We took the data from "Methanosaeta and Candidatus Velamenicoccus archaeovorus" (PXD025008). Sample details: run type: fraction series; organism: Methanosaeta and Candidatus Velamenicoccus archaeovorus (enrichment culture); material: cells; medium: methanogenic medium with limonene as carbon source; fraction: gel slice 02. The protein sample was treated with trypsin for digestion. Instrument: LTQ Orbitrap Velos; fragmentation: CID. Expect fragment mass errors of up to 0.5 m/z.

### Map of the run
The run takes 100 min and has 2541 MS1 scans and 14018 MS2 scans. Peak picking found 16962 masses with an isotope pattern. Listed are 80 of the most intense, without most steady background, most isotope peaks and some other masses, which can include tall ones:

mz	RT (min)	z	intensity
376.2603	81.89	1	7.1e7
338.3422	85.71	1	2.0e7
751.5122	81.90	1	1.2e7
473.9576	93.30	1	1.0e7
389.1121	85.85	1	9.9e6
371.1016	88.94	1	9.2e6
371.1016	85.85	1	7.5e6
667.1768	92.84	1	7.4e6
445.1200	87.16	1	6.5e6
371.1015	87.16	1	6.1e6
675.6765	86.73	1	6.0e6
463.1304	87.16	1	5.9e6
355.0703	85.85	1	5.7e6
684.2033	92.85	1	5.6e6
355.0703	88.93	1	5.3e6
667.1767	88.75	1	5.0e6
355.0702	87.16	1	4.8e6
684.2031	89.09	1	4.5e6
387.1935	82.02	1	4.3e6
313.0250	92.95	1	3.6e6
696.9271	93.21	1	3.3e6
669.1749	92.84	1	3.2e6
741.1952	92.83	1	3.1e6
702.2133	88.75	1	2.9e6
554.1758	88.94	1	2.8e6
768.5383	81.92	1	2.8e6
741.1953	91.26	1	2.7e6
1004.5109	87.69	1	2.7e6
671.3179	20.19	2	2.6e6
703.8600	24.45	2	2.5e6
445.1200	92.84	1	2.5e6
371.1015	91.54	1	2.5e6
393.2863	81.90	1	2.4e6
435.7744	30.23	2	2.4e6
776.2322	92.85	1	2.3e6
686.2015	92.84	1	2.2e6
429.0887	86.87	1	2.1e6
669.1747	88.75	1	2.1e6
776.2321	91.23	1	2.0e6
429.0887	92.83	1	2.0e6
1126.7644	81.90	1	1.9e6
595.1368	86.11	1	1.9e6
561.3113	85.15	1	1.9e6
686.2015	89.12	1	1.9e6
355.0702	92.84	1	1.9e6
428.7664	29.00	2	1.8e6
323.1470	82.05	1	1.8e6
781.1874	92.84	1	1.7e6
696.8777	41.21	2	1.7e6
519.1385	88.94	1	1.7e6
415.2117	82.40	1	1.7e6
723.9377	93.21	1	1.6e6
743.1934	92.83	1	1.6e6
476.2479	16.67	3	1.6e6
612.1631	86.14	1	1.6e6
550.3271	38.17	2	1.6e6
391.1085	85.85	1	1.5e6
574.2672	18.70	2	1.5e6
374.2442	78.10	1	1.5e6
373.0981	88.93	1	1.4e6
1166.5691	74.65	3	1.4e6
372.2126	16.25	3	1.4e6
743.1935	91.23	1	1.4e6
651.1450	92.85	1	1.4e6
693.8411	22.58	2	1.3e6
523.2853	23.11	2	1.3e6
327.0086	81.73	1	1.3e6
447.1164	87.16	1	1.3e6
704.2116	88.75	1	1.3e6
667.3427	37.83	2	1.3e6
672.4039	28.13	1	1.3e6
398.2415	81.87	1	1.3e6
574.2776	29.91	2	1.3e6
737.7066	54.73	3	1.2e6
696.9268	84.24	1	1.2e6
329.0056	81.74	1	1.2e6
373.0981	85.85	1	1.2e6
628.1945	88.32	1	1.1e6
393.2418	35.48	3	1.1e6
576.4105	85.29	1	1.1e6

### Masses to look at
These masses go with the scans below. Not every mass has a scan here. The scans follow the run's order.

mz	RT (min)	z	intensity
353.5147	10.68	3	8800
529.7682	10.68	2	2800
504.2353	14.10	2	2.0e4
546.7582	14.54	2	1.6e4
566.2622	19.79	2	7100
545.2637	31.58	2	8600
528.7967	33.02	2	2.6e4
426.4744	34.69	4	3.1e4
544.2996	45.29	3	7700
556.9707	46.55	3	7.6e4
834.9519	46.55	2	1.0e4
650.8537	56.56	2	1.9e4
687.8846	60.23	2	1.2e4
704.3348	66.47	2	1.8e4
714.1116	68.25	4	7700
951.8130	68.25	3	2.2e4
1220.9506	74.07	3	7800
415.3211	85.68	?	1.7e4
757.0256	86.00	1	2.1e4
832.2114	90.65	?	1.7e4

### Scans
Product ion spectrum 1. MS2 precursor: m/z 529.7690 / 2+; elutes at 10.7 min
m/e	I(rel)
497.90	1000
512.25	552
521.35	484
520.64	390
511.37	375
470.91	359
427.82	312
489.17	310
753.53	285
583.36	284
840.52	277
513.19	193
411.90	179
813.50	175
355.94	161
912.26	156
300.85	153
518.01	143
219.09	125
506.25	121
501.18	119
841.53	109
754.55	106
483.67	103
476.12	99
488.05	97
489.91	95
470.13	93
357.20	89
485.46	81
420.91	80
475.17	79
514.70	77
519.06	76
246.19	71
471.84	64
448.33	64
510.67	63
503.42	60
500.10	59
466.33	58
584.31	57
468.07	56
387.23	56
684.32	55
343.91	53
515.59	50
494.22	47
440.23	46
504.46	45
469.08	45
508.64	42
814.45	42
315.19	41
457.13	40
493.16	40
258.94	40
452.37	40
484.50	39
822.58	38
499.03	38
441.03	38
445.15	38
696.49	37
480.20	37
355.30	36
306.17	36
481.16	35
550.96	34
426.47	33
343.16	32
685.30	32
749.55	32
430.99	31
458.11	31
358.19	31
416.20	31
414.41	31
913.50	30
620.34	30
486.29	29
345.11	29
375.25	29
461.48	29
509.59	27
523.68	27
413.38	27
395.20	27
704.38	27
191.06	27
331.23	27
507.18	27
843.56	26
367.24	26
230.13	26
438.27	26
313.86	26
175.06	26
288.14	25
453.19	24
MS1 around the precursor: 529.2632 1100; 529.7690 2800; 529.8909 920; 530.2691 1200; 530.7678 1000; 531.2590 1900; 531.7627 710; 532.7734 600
Sequences that fit:
#1 M[Oxidation]ASGIAHEVK, confident, 99%
Labelled peaks: 191.06 [a2], 219.09 [b2], 246.19 [y2], 288.14 [b3-H2O], 306.17 [b3], 357.20 [y3-H2O], 375.25 [y3], 411.90 [y8-H2O^2+], 420.91 [y8^2+], 476.12 [b5], 512.25 [y4], 513.19 [y4 iso1], 520.64 [p-H2O^2+], 583.36 [y5], 584.31 [y5 iso1], 684.32 [b7], 685.30 [b7 iso1], 696.49 [y6], 753.53 [y7], 754.55 [y7 iso1], 813.50 [b8], 814.45 [b8 iso1], 840.52 [y8], 841.53 [y8 iso1], 912.26 [b9]

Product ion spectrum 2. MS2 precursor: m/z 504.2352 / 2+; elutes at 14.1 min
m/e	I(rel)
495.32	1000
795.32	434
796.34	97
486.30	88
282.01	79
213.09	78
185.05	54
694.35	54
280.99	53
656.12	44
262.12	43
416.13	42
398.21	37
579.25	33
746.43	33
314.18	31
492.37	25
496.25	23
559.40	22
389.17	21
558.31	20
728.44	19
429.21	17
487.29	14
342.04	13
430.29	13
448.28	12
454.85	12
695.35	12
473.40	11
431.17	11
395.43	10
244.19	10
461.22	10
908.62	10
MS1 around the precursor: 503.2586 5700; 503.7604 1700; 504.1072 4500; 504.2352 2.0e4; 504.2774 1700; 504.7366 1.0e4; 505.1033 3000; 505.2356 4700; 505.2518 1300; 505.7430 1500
Sequences that fit:
#1 VLTDSDDSR, confident, 99%
Labelled peaks: 185.05 [a2], 213.09 [b2], 262.12 [y2], 314.18 [b3], 389.17 [y7-H2O^2+], 398.21 [y7^2+], 429.21 [b4], 495.32 [p-H2O^2+], 579.25 [y5], 694.35 [y6], 695.35 [y6 iso1], 746.43 [b7], 795.32 [y7], 796.34 [y7 iso1]

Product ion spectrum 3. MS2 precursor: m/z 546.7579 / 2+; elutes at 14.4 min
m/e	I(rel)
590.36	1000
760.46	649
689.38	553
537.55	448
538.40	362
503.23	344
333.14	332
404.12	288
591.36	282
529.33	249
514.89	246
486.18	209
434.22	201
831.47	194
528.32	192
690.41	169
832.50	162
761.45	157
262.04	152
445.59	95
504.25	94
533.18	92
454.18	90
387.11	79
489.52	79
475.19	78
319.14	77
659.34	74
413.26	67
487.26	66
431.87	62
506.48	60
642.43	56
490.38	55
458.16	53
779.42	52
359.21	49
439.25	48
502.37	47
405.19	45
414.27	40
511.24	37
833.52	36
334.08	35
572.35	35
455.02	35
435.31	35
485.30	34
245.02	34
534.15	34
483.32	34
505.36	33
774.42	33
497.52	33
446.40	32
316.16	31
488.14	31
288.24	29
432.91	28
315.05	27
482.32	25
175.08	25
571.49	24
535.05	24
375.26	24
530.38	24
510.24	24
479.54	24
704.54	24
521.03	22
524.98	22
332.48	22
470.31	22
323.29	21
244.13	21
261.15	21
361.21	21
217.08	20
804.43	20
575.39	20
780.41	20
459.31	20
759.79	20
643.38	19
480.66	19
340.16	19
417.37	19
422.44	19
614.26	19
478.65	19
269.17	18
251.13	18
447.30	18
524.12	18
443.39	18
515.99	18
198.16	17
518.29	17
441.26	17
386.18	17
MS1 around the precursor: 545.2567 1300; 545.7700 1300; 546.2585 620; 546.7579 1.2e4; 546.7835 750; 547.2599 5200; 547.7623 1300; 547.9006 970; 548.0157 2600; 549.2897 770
Sequences that fit:
#1 M[Oxidation]NAAVGVDGSR, confident, 99%
Labelled peaks: 175.08 [y1], 262.04 [b2 or y2], 315.05 [b3-H2O], 316.16 [b3-NH3], 319.14 [y3], 333.14 [b3], 387.11 [b4-NH3], 404.12 [b4], 405.19 [b4 iso1], 434.22 [y4], 435.31 [y4 iso1], 485.30 [b5-H2O], 486.18 [b5-NH3], 487.26 [b5-NH3 iso1], 503.23 [b5], 504.25 [b5 iso1], 533.18 [y5], 534.15 [y5 iso1], 537.55 [p-H2O^2+], 572.35 [y6-H2O], 590.36 [y6], 591.36 [y6 iso1], 659.34 [b7], 689.38 [y7], 690.41 [y7 iso1], 760.46 [y8], 761.45 [y8 iso1], 774.42 [b8], 831.47 [y9 or b9]

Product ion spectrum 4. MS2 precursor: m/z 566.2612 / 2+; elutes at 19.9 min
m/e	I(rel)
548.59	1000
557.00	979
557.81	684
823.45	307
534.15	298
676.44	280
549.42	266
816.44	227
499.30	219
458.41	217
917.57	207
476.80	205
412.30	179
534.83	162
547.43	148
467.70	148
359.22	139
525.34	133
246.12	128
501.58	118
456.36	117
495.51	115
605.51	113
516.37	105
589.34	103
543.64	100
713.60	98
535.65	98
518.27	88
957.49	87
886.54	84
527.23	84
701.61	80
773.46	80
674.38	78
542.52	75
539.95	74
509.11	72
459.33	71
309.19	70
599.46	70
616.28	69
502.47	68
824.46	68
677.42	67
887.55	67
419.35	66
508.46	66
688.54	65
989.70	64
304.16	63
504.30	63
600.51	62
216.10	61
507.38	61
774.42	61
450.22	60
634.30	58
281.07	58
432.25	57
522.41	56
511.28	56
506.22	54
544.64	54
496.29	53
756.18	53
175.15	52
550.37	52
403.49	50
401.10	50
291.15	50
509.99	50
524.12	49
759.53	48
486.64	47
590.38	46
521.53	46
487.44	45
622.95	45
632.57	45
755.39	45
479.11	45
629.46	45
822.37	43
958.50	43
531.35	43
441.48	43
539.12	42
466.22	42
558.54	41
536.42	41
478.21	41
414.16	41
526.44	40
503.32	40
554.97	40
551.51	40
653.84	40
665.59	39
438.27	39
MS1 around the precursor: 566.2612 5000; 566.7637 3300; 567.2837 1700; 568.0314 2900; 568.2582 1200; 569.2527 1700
Sequences that fit: none found

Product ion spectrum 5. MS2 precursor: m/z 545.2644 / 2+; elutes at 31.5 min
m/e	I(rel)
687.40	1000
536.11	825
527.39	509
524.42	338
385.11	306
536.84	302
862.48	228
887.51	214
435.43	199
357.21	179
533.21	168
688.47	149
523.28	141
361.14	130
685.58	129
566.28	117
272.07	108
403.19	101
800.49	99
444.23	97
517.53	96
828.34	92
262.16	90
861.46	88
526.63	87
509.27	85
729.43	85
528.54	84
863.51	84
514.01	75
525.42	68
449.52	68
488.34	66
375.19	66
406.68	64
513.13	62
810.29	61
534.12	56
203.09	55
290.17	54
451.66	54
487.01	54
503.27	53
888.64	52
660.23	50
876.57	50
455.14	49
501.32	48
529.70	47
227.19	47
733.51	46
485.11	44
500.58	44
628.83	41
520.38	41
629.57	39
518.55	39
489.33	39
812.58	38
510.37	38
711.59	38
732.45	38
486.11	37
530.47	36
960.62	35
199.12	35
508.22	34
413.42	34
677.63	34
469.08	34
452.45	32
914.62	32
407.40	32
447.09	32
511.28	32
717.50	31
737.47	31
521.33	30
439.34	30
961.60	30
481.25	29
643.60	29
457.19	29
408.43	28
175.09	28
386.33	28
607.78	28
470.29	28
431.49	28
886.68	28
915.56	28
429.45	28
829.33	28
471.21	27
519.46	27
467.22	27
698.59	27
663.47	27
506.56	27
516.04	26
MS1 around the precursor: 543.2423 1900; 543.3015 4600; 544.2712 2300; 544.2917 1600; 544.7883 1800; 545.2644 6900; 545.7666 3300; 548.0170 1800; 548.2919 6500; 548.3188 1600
Sequences that fit:
#1 SDSIYYVSR, confident, 99%
Labelled peaks: 203.09 [b2], 262.16 [y2 or a3], 272.07 [b3-H2O], 290.17 [b3], 361.14 [y3], 385.11 [b4-H2O], 403.19 [b4], 435.43 [y7-H2O^2+], 444.23 [y7^2+], 524.42 [y4], 525.42 [y4 iso1], 536.11 [p-H2O^2+], 566.28 [b5], 687.40 [y5], 688.47 [y5 iso1], 729.43 [b6], 800.49 [y6], 828.34 [b7], 829.33 [b7 iso1], 887.51 [y7], 888.64 [y7 iso1]

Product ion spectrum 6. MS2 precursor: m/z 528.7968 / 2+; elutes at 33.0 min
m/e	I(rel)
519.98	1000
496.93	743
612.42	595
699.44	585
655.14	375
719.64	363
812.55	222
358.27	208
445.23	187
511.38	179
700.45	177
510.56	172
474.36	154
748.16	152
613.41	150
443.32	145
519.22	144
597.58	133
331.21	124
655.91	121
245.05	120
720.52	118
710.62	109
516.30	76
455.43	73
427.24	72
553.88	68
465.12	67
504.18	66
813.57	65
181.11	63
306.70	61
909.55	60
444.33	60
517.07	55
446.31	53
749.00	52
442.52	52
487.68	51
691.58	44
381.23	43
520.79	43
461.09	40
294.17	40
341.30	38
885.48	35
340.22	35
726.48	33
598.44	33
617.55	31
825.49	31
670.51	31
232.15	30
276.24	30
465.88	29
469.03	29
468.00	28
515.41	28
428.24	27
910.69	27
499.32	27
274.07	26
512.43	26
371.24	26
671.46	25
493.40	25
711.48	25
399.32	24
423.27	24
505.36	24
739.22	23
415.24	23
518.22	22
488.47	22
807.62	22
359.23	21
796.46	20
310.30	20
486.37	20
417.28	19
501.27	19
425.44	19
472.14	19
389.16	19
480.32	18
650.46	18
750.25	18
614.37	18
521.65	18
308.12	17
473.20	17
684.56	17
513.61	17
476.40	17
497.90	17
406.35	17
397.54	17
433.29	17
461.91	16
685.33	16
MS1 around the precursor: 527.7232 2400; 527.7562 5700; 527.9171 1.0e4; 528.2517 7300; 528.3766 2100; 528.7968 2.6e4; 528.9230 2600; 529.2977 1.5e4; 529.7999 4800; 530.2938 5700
Sequences that fit:
#1 M[Oxidation]PLSPAIVGR, confident, 99%
Labelled peaks: 232.15 [y2], 245.05 [b2], 331.21 [y3], 340.22 [b3-H2O], 358.27 [b3], 359.23 [b3 iso1], 444.33 [y4], 445.23 [b4], 446.31 [b4 iso1], 515.41 [y5], 519.98 [p-H2O^2+], 612.42 [y6], 699.44 [y7], 700.45 [y7 iso1], 726.48 [b7], 812.55 [y8], 813.57 [y8 iso1], 825.49 [b8], 909.55 [y9], 910.69 [y9 iso1]

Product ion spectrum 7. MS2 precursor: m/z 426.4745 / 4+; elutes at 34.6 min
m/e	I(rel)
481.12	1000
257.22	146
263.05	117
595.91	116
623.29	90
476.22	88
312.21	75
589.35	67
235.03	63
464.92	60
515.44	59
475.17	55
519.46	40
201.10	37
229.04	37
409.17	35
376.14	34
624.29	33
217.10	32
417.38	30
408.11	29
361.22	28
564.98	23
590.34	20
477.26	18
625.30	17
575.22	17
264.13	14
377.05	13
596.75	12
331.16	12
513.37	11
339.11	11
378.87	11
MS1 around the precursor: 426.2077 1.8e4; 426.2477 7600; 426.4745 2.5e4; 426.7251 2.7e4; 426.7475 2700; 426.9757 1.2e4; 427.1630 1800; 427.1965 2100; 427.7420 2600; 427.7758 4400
Sequences that fit:
#1 FDPSQVTGDKDPIRK, confident, 98%
Labelled peaks: 235.03 [a2], 257.22 [y4^2+], 263.05 [b2], 464.92 [y8^2+], 481.12 [y13^3+], 515.44 [y9^2+], 564.98 [y10^2+], 595.91 [b11^2+]

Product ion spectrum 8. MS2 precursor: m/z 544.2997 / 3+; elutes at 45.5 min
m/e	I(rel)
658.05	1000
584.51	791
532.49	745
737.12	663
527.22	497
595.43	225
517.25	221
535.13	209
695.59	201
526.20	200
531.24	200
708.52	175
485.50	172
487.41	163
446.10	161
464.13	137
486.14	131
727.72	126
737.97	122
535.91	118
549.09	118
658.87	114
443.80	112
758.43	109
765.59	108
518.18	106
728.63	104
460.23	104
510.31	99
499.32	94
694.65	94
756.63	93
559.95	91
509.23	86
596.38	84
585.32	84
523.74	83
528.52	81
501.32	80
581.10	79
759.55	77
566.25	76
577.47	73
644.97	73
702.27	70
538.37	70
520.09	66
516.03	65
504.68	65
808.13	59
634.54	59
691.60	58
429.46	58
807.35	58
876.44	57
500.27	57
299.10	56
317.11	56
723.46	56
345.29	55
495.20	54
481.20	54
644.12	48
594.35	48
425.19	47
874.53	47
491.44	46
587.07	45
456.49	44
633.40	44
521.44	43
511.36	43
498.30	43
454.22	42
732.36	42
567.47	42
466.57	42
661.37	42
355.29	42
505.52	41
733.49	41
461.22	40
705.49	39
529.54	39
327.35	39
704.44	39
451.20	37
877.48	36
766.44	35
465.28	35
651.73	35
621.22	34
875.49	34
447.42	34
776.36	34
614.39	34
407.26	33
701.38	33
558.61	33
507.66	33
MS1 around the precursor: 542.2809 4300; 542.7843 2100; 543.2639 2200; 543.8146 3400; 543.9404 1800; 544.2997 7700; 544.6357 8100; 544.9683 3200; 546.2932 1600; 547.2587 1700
Sequences that fit:
#1 TGGTFAPLKGGLADVAR, confident, 99%
Labelled peaks: 317.11 [b4], 443.80 [y9^2+], 446.10 [b5-H2O], 460.23 [y4], 461.22 [y4 iso1], 464.13 [b5], 465.28 [b5 iso1], 517.25 [b6-H2O], 531.24 [y5], 535.13 [b6], 549.09 [y11^2+], 584.51 [y12^2+], 658.05 [y13^2+], 701.38 [y7], 708.52 [y14^2+], 737.12 [y15^2+], 758.43 [y8], 765.59 [y16^2+]

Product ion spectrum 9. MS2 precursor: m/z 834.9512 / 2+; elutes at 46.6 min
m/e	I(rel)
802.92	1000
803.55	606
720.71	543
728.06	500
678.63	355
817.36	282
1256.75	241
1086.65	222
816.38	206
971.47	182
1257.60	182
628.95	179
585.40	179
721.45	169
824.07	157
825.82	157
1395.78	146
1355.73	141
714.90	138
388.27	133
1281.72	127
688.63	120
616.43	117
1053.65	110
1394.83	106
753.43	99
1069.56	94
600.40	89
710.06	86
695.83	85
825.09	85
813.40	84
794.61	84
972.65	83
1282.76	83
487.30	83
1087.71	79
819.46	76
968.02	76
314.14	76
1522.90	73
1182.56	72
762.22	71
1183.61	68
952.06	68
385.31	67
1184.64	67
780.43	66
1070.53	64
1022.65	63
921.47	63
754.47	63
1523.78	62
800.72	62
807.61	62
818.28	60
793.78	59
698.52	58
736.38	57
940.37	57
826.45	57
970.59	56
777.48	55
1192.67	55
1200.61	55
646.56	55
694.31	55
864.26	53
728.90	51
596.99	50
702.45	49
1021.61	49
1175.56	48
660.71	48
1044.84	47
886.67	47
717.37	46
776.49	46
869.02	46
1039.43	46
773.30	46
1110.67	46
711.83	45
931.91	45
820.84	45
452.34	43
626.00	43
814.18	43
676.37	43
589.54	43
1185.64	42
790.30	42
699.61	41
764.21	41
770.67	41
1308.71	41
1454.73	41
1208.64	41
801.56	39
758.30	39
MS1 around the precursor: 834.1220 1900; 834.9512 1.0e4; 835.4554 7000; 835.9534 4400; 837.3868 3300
Sequences that fit:
#1 TIVVGLDM[Oxidation]AHEVLQK, confident, 99%
Labelled peaks: 314.14 [b3], 385.31 [a4], 388.27 [y3], 452.34 [b5-H2O], 487.30 [y4], 600.40 [y10^2+], 616.43 [y5], 628.95 [y11^2+], 678.63 [y12^2+], 698.52 [b7], 728.06 [y13^2+], 736.38 [y6-NH3], 753.43 [y6], 754.47 [y6 iso1], 825.82 [p-H2O^2+], 971.47 [y8], 972.65 [y8 iso1], 1053.65 [b10], 1069.56 [y9-NH3], 1070.53 [y9-NH3 iso1], 1086.65 [y9], 1087.71 [y9 iso1], 1256.75 [y11], 1257.60 [y11 iso1], 1281.72 [b12], 1282.76 [b12 iso1], 1355.73 [y12], 1394.83 [b13], 1454.73 [y13], 1522.90 [b14], 1523.78 [b14 iso1]

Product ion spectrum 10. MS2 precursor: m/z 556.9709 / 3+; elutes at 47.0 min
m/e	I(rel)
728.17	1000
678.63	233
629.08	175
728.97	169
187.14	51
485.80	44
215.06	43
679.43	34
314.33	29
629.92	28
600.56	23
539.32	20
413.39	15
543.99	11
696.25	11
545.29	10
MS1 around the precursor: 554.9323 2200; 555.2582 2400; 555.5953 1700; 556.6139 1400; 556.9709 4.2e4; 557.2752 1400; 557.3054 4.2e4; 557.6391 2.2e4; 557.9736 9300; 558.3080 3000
The same neutral mass as scan 9, at another charge and at about the same time. Recurring here: scan 9's b3, y10^2+, y11^2+, y12^2+ and y13^2+.
Sequences that fit:
#1 TIVVGLDM[Oxidation]AHEVLQK, probable, 90%
Labelled peaks: 187.14 [a2], 215.06 [b2], 314.33 [b3], 413.39 [b4], 485.80 [y13^3+], 600.56 [y10^2+], 629.08 [y11^2+], 678.63 [y12^2+], 728.17 [y13^2+]

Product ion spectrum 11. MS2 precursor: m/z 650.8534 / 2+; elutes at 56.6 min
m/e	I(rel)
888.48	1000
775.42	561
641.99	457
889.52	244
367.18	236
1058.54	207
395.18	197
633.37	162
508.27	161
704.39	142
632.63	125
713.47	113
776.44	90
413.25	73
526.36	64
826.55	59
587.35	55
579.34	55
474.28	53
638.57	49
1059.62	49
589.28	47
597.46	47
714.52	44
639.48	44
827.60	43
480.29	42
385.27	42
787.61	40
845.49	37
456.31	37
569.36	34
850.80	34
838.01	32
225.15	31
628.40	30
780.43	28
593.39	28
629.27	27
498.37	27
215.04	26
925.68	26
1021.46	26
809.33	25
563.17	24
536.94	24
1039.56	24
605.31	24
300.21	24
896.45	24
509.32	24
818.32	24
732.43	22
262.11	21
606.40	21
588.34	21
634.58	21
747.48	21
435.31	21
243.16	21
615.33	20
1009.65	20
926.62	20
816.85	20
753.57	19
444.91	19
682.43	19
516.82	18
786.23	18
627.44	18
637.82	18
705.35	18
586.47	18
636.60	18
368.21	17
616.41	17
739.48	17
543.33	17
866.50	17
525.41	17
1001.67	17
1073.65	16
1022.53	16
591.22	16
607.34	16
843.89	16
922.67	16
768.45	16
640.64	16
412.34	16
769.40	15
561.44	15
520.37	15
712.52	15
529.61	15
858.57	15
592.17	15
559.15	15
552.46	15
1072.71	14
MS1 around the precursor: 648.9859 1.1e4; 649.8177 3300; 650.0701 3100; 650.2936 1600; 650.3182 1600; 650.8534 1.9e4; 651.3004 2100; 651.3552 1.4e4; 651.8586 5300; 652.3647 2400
Sequences that fit:
#1 EIGIIADDLVDK, confident, 99%
Labelled peaks: 225.15 [b2-H2O], 243.16 [b2], 262.11 [y2], 300.21 [b3], 385.27 [a4], 395.18 [b4-H2O], 413.25 [b4], 456.31 [y4-H2O], 474.28 [y4], 498.37 [a5], 508.27 [b5-H2O], 526.36 [b5], 569.36 [a6], 579.34 [b6-H2O], 589.28 [y5], 597.46 [b6], 641.99 [p-H2O^2+], 704.39 [y6], 705.35 [y6 iso1], 775.42 [y7], 776.44 [y7 iso1], 809.33 [b8-H2O], 888.48 [y8], 889.52 [y8 iso1], 1039.56 [b10], 1058.54 [y10], 1059.62 [y10 iso1]

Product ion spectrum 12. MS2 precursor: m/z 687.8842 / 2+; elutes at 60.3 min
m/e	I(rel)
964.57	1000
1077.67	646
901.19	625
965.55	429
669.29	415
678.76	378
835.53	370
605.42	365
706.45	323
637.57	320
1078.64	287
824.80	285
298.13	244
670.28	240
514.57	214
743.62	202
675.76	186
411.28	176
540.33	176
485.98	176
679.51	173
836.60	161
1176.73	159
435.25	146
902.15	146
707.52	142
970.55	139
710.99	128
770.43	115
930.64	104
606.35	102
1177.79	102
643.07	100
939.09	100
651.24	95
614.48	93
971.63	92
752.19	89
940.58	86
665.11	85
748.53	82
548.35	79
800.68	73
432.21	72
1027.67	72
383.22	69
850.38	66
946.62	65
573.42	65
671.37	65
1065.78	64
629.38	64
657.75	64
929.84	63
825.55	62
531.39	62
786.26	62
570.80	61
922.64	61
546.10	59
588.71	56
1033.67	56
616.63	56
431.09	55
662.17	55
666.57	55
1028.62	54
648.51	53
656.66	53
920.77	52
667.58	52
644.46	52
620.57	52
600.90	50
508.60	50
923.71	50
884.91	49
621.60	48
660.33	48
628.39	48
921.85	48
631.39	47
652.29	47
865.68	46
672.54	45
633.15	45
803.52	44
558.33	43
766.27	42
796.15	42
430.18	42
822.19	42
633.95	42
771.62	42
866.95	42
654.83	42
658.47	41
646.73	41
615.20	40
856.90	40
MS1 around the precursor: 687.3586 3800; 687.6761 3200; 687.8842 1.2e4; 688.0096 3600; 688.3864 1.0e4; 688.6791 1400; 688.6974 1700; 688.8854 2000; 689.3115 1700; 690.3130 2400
Sequences that fit:
#1 TPVIEETGLFLR, confident, 99%
Labelled peaks: 298.13 [b3], 383.22 [a4], 411.28 [b4], 435.25 [y3], 531.39 [y4-NH3], 540.33 [b5], 548.35 [y4], 605.42 [y5], 606.35 [y5 iso1], 637.57 [y11^2+], 669.29 [b6], 670.28 [b6 iso1], 678.76 [p-H2O^2+], 706.45 [y6], 707.52 [y6 iso1], 770.43 [b7], 771.62 [b7 iso1], 835.53 [y7], 836.60 [y7 iso1], 940.58 [b9], 946.62 [y8-H2O], 964.57 [y8], 965.55 [y8 iso1], 1077.67 [y9], 1078.64 [y9 iso1], 1176.73 [y10], 1177.79 [y10 iso1]

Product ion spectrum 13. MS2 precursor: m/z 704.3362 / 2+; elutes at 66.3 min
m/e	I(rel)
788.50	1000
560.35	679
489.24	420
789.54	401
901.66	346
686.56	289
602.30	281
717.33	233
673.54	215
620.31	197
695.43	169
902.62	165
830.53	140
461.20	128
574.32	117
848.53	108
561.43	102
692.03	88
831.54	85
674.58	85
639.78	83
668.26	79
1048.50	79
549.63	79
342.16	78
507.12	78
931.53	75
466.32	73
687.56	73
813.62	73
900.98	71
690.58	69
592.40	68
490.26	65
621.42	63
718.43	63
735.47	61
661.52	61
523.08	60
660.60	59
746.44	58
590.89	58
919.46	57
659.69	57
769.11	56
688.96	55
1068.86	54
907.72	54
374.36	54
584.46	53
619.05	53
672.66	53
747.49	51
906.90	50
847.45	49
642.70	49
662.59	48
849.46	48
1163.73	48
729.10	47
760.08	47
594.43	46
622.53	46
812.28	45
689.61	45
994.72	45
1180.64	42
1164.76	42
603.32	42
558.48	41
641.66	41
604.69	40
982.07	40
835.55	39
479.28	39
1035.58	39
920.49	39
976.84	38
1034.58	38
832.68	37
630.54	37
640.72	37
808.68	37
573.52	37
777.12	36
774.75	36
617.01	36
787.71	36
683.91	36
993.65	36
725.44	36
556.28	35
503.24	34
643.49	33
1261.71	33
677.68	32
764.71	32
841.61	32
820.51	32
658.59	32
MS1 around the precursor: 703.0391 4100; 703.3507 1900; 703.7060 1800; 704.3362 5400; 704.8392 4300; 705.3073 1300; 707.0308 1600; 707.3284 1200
Sequences that fit:
#1 EDDFIDIADNLK, confident, 99%
Labelled peaks: 342.16 [b3-H2O], 374.36 [y3], 479.28 [a4], 489.24 [y4], 490.26 [y4 iso1], 507.12 [b4], 560.35 [y5], 561.43 [y5 iso1], 592.40 [a5], 602.30 [b5-H2O], 603.32 [b5-H2O iso1], 620.31 [b5], 621.42 [b5 iso1], 639.78 [y11^2+], 673.54 [y6], 674.58 [y6 iso1], 695.43 [p-H2O^2+], 717.33 [b6-H2O], 718.43 [b6-H2O iso1], 735.47 [b6], 788.50 [y7], 789.54 [y7 iso1], 830.53 [b7-H2O], 831.54 [b7-H2O iso1], 848.53 [b7], 849.46 [b7 iso1], 901.66 [y8], 902.62 [y8 iso1], 919.46 [b8], 920.49 [b8 iso1], 1034.58 [b9], 1163.73 [y10], 1164.76 [y10 iso1]

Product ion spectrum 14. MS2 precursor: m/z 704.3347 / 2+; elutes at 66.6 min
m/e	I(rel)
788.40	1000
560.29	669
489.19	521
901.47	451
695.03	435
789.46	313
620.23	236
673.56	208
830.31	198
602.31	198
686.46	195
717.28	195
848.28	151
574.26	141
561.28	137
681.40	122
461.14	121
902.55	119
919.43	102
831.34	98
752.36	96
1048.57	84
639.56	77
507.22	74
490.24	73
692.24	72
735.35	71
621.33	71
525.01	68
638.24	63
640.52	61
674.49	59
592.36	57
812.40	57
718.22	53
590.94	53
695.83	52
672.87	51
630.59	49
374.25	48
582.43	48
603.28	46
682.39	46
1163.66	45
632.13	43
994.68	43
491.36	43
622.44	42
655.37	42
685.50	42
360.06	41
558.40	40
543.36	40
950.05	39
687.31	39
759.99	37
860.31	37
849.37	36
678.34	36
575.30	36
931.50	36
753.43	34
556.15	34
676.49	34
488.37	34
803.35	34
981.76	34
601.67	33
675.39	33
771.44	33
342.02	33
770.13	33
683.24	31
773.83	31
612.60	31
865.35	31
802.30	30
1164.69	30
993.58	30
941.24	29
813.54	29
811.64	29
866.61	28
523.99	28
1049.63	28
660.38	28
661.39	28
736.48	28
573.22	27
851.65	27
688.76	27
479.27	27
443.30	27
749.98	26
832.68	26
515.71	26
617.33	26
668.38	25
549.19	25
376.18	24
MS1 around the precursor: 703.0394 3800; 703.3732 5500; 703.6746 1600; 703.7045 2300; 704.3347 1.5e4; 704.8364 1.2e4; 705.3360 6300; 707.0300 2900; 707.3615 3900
Same precursor as scan 13 and at about the same time. Shared peaks include scan 13's b7, b8, y3, y5, y6, y7, y8 and y10.
Sequences that fit:
#1 EDDFIDIADNLK, confident, 99%
Labelled peaks: 342.02 [b3-H2O], 360.06 [b3], 374.25 [y3], 489.19 [y4 or b4-H2O], 507.22 [b4], 560.29 [y5], 561.28 [y5 iso1], 602.31 [b5-H2O], 603.28 [b5-H2O iso1], 620.23 [b5], 621.33 [b5 iso1], 655.37 [y6-H2O], 673.56 [y6], 674.49 [y6 iso1], 695.03 [p-H2O^2+], 717.28 [b6-H2O], 718.22 [b6-H2O iso1], 735.35 [b6], 736.48 [b6 iso1], 788.40 [y7], 789.46 [y7 iso1], 830.31 [b7-H2O], 831.34 [b7-H2O iso1], 848.28 [b7], 849.37 [b7 iso1], 901.47 [y8], 902.55 [y8 iso1], 919.43 [b8], 1048.57 [y9], 1049.63 [y9 iso1], 1163.66 [y10], 1164.69 [y10 iso1]

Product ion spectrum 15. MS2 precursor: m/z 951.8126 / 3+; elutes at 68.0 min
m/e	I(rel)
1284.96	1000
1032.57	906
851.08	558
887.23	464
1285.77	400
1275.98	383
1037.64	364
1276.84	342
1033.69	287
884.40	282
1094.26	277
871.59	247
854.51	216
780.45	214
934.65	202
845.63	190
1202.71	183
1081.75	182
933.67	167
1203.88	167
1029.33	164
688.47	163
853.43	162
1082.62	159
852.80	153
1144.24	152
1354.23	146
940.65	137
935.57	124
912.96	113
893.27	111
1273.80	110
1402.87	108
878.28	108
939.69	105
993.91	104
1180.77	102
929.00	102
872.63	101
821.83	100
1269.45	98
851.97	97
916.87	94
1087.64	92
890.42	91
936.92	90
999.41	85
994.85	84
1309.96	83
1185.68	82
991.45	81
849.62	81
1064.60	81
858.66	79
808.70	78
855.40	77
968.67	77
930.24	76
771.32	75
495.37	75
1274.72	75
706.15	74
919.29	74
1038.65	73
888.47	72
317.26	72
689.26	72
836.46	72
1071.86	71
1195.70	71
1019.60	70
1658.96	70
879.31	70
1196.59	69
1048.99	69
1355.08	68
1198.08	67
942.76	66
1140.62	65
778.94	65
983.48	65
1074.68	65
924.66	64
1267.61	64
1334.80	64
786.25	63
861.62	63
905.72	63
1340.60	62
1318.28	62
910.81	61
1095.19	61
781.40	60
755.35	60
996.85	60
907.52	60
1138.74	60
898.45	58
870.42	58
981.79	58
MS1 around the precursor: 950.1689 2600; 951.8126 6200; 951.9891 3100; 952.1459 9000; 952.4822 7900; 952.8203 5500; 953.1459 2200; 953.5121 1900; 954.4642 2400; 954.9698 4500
Sequences that fit:
#1 SVVPGQVISTLGGTFTNNETYDQQGLK, confident, 99%
Labelled peaks: 317.26 [y3], 688.47 [y6], 706.15 [y12^2+], 780.45 [b8], 781.40 [b8 iso1], 849.62 [b9-H2O or y15-H2O^2+], 858.66 [y15^2+], 878.28 [b18-H2O^2+ or y16-H2O^2+], 887.23 [y16^2+ or b18^2+], 934.65 [y17-H2O^2+ or y8-H2O], 940.65 [a10], 968.67 [b10], 993.91 [y18^2+], 1037.64 [y19^2+], 1064.60 [y9-NH3 or b11-NH3], 1074.68 [b21-H2O^2+], 1081.75 [b11 or y9], 1094.26 [y20^2+], 1138.74 [b12], 1269.45 [b24^2+], 1275.98 [y24-H2O^2+], 1284.96 [y24^2+], 1354.23 [b26^2+]

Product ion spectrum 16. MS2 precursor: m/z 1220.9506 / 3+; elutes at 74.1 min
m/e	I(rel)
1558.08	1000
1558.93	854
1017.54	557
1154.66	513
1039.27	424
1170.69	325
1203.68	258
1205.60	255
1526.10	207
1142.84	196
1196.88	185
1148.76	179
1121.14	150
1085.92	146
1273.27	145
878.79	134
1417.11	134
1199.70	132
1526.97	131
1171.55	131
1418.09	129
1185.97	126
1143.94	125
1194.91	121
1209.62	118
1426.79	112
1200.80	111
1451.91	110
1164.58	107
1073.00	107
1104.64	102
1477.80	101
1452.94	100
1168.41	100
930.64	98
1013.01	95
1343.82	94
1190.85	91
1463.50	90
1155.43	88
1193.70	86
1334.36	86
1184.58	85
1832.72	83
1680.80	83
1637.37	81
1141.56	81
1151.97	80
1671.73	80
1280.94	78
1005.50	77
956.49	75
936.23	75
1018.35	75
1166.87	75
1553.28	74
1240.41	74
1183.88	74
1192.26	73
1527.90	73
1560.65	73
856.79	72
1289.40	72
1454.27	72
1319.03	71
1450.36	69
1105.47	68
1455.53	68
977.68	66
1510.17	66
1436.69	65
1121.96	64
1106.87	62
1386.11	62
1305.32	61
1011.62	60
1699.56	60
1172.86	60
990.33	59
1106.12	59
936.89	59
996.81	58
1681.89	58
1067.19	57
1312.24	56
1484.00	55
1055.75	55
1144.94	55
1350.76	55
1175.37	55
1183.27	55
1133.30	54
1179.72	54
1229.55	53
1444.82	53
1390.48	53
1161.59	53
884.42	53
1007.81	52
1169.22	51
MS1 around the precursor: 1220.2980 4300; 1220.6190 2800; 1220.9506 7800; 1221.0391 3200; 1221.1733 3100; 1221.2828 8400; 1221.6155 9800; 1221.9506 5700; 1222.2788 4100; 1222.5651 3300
Sequences that fit: none found

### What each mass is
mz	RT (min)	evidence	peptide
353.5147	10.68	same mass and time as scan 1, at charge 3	M[Oxidation]ASGIAHEVK
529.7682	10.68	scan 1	M[Oxidation]ASGIAHEVK
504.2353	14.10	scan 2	VLTDSDDSR
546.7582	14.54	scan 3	M[Oxidation]NAAVGVDGSR
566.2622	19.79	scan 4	unassigned
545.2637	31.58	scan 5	SDSIYYVSR
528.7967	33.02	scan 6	M[Oxidation]PLSPAIVGR
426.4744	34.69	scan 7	FDPSQVTGDKDPIRK
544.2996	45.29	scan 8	TGGTFAPLKGGLADVAR
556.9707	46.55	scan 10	TIVVGLDM[Oxidation]AHEVLQK
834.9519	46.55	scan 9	TIVVGLDM[Oxidation]AHEVLQK
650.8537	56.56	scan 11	EIGIIADDLVDK
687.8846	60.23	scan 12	TPVIEETGLFLR
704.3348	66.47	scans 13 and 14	EDDFIDIADNLK
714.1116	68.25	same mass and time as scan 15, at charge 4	SVVPGQVISTLGGTFTNNETYDQQGLK
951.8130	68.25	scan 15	SVVPGQVISTLGGTFTNNETYDQQGLK
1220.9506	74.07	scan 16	unassigned
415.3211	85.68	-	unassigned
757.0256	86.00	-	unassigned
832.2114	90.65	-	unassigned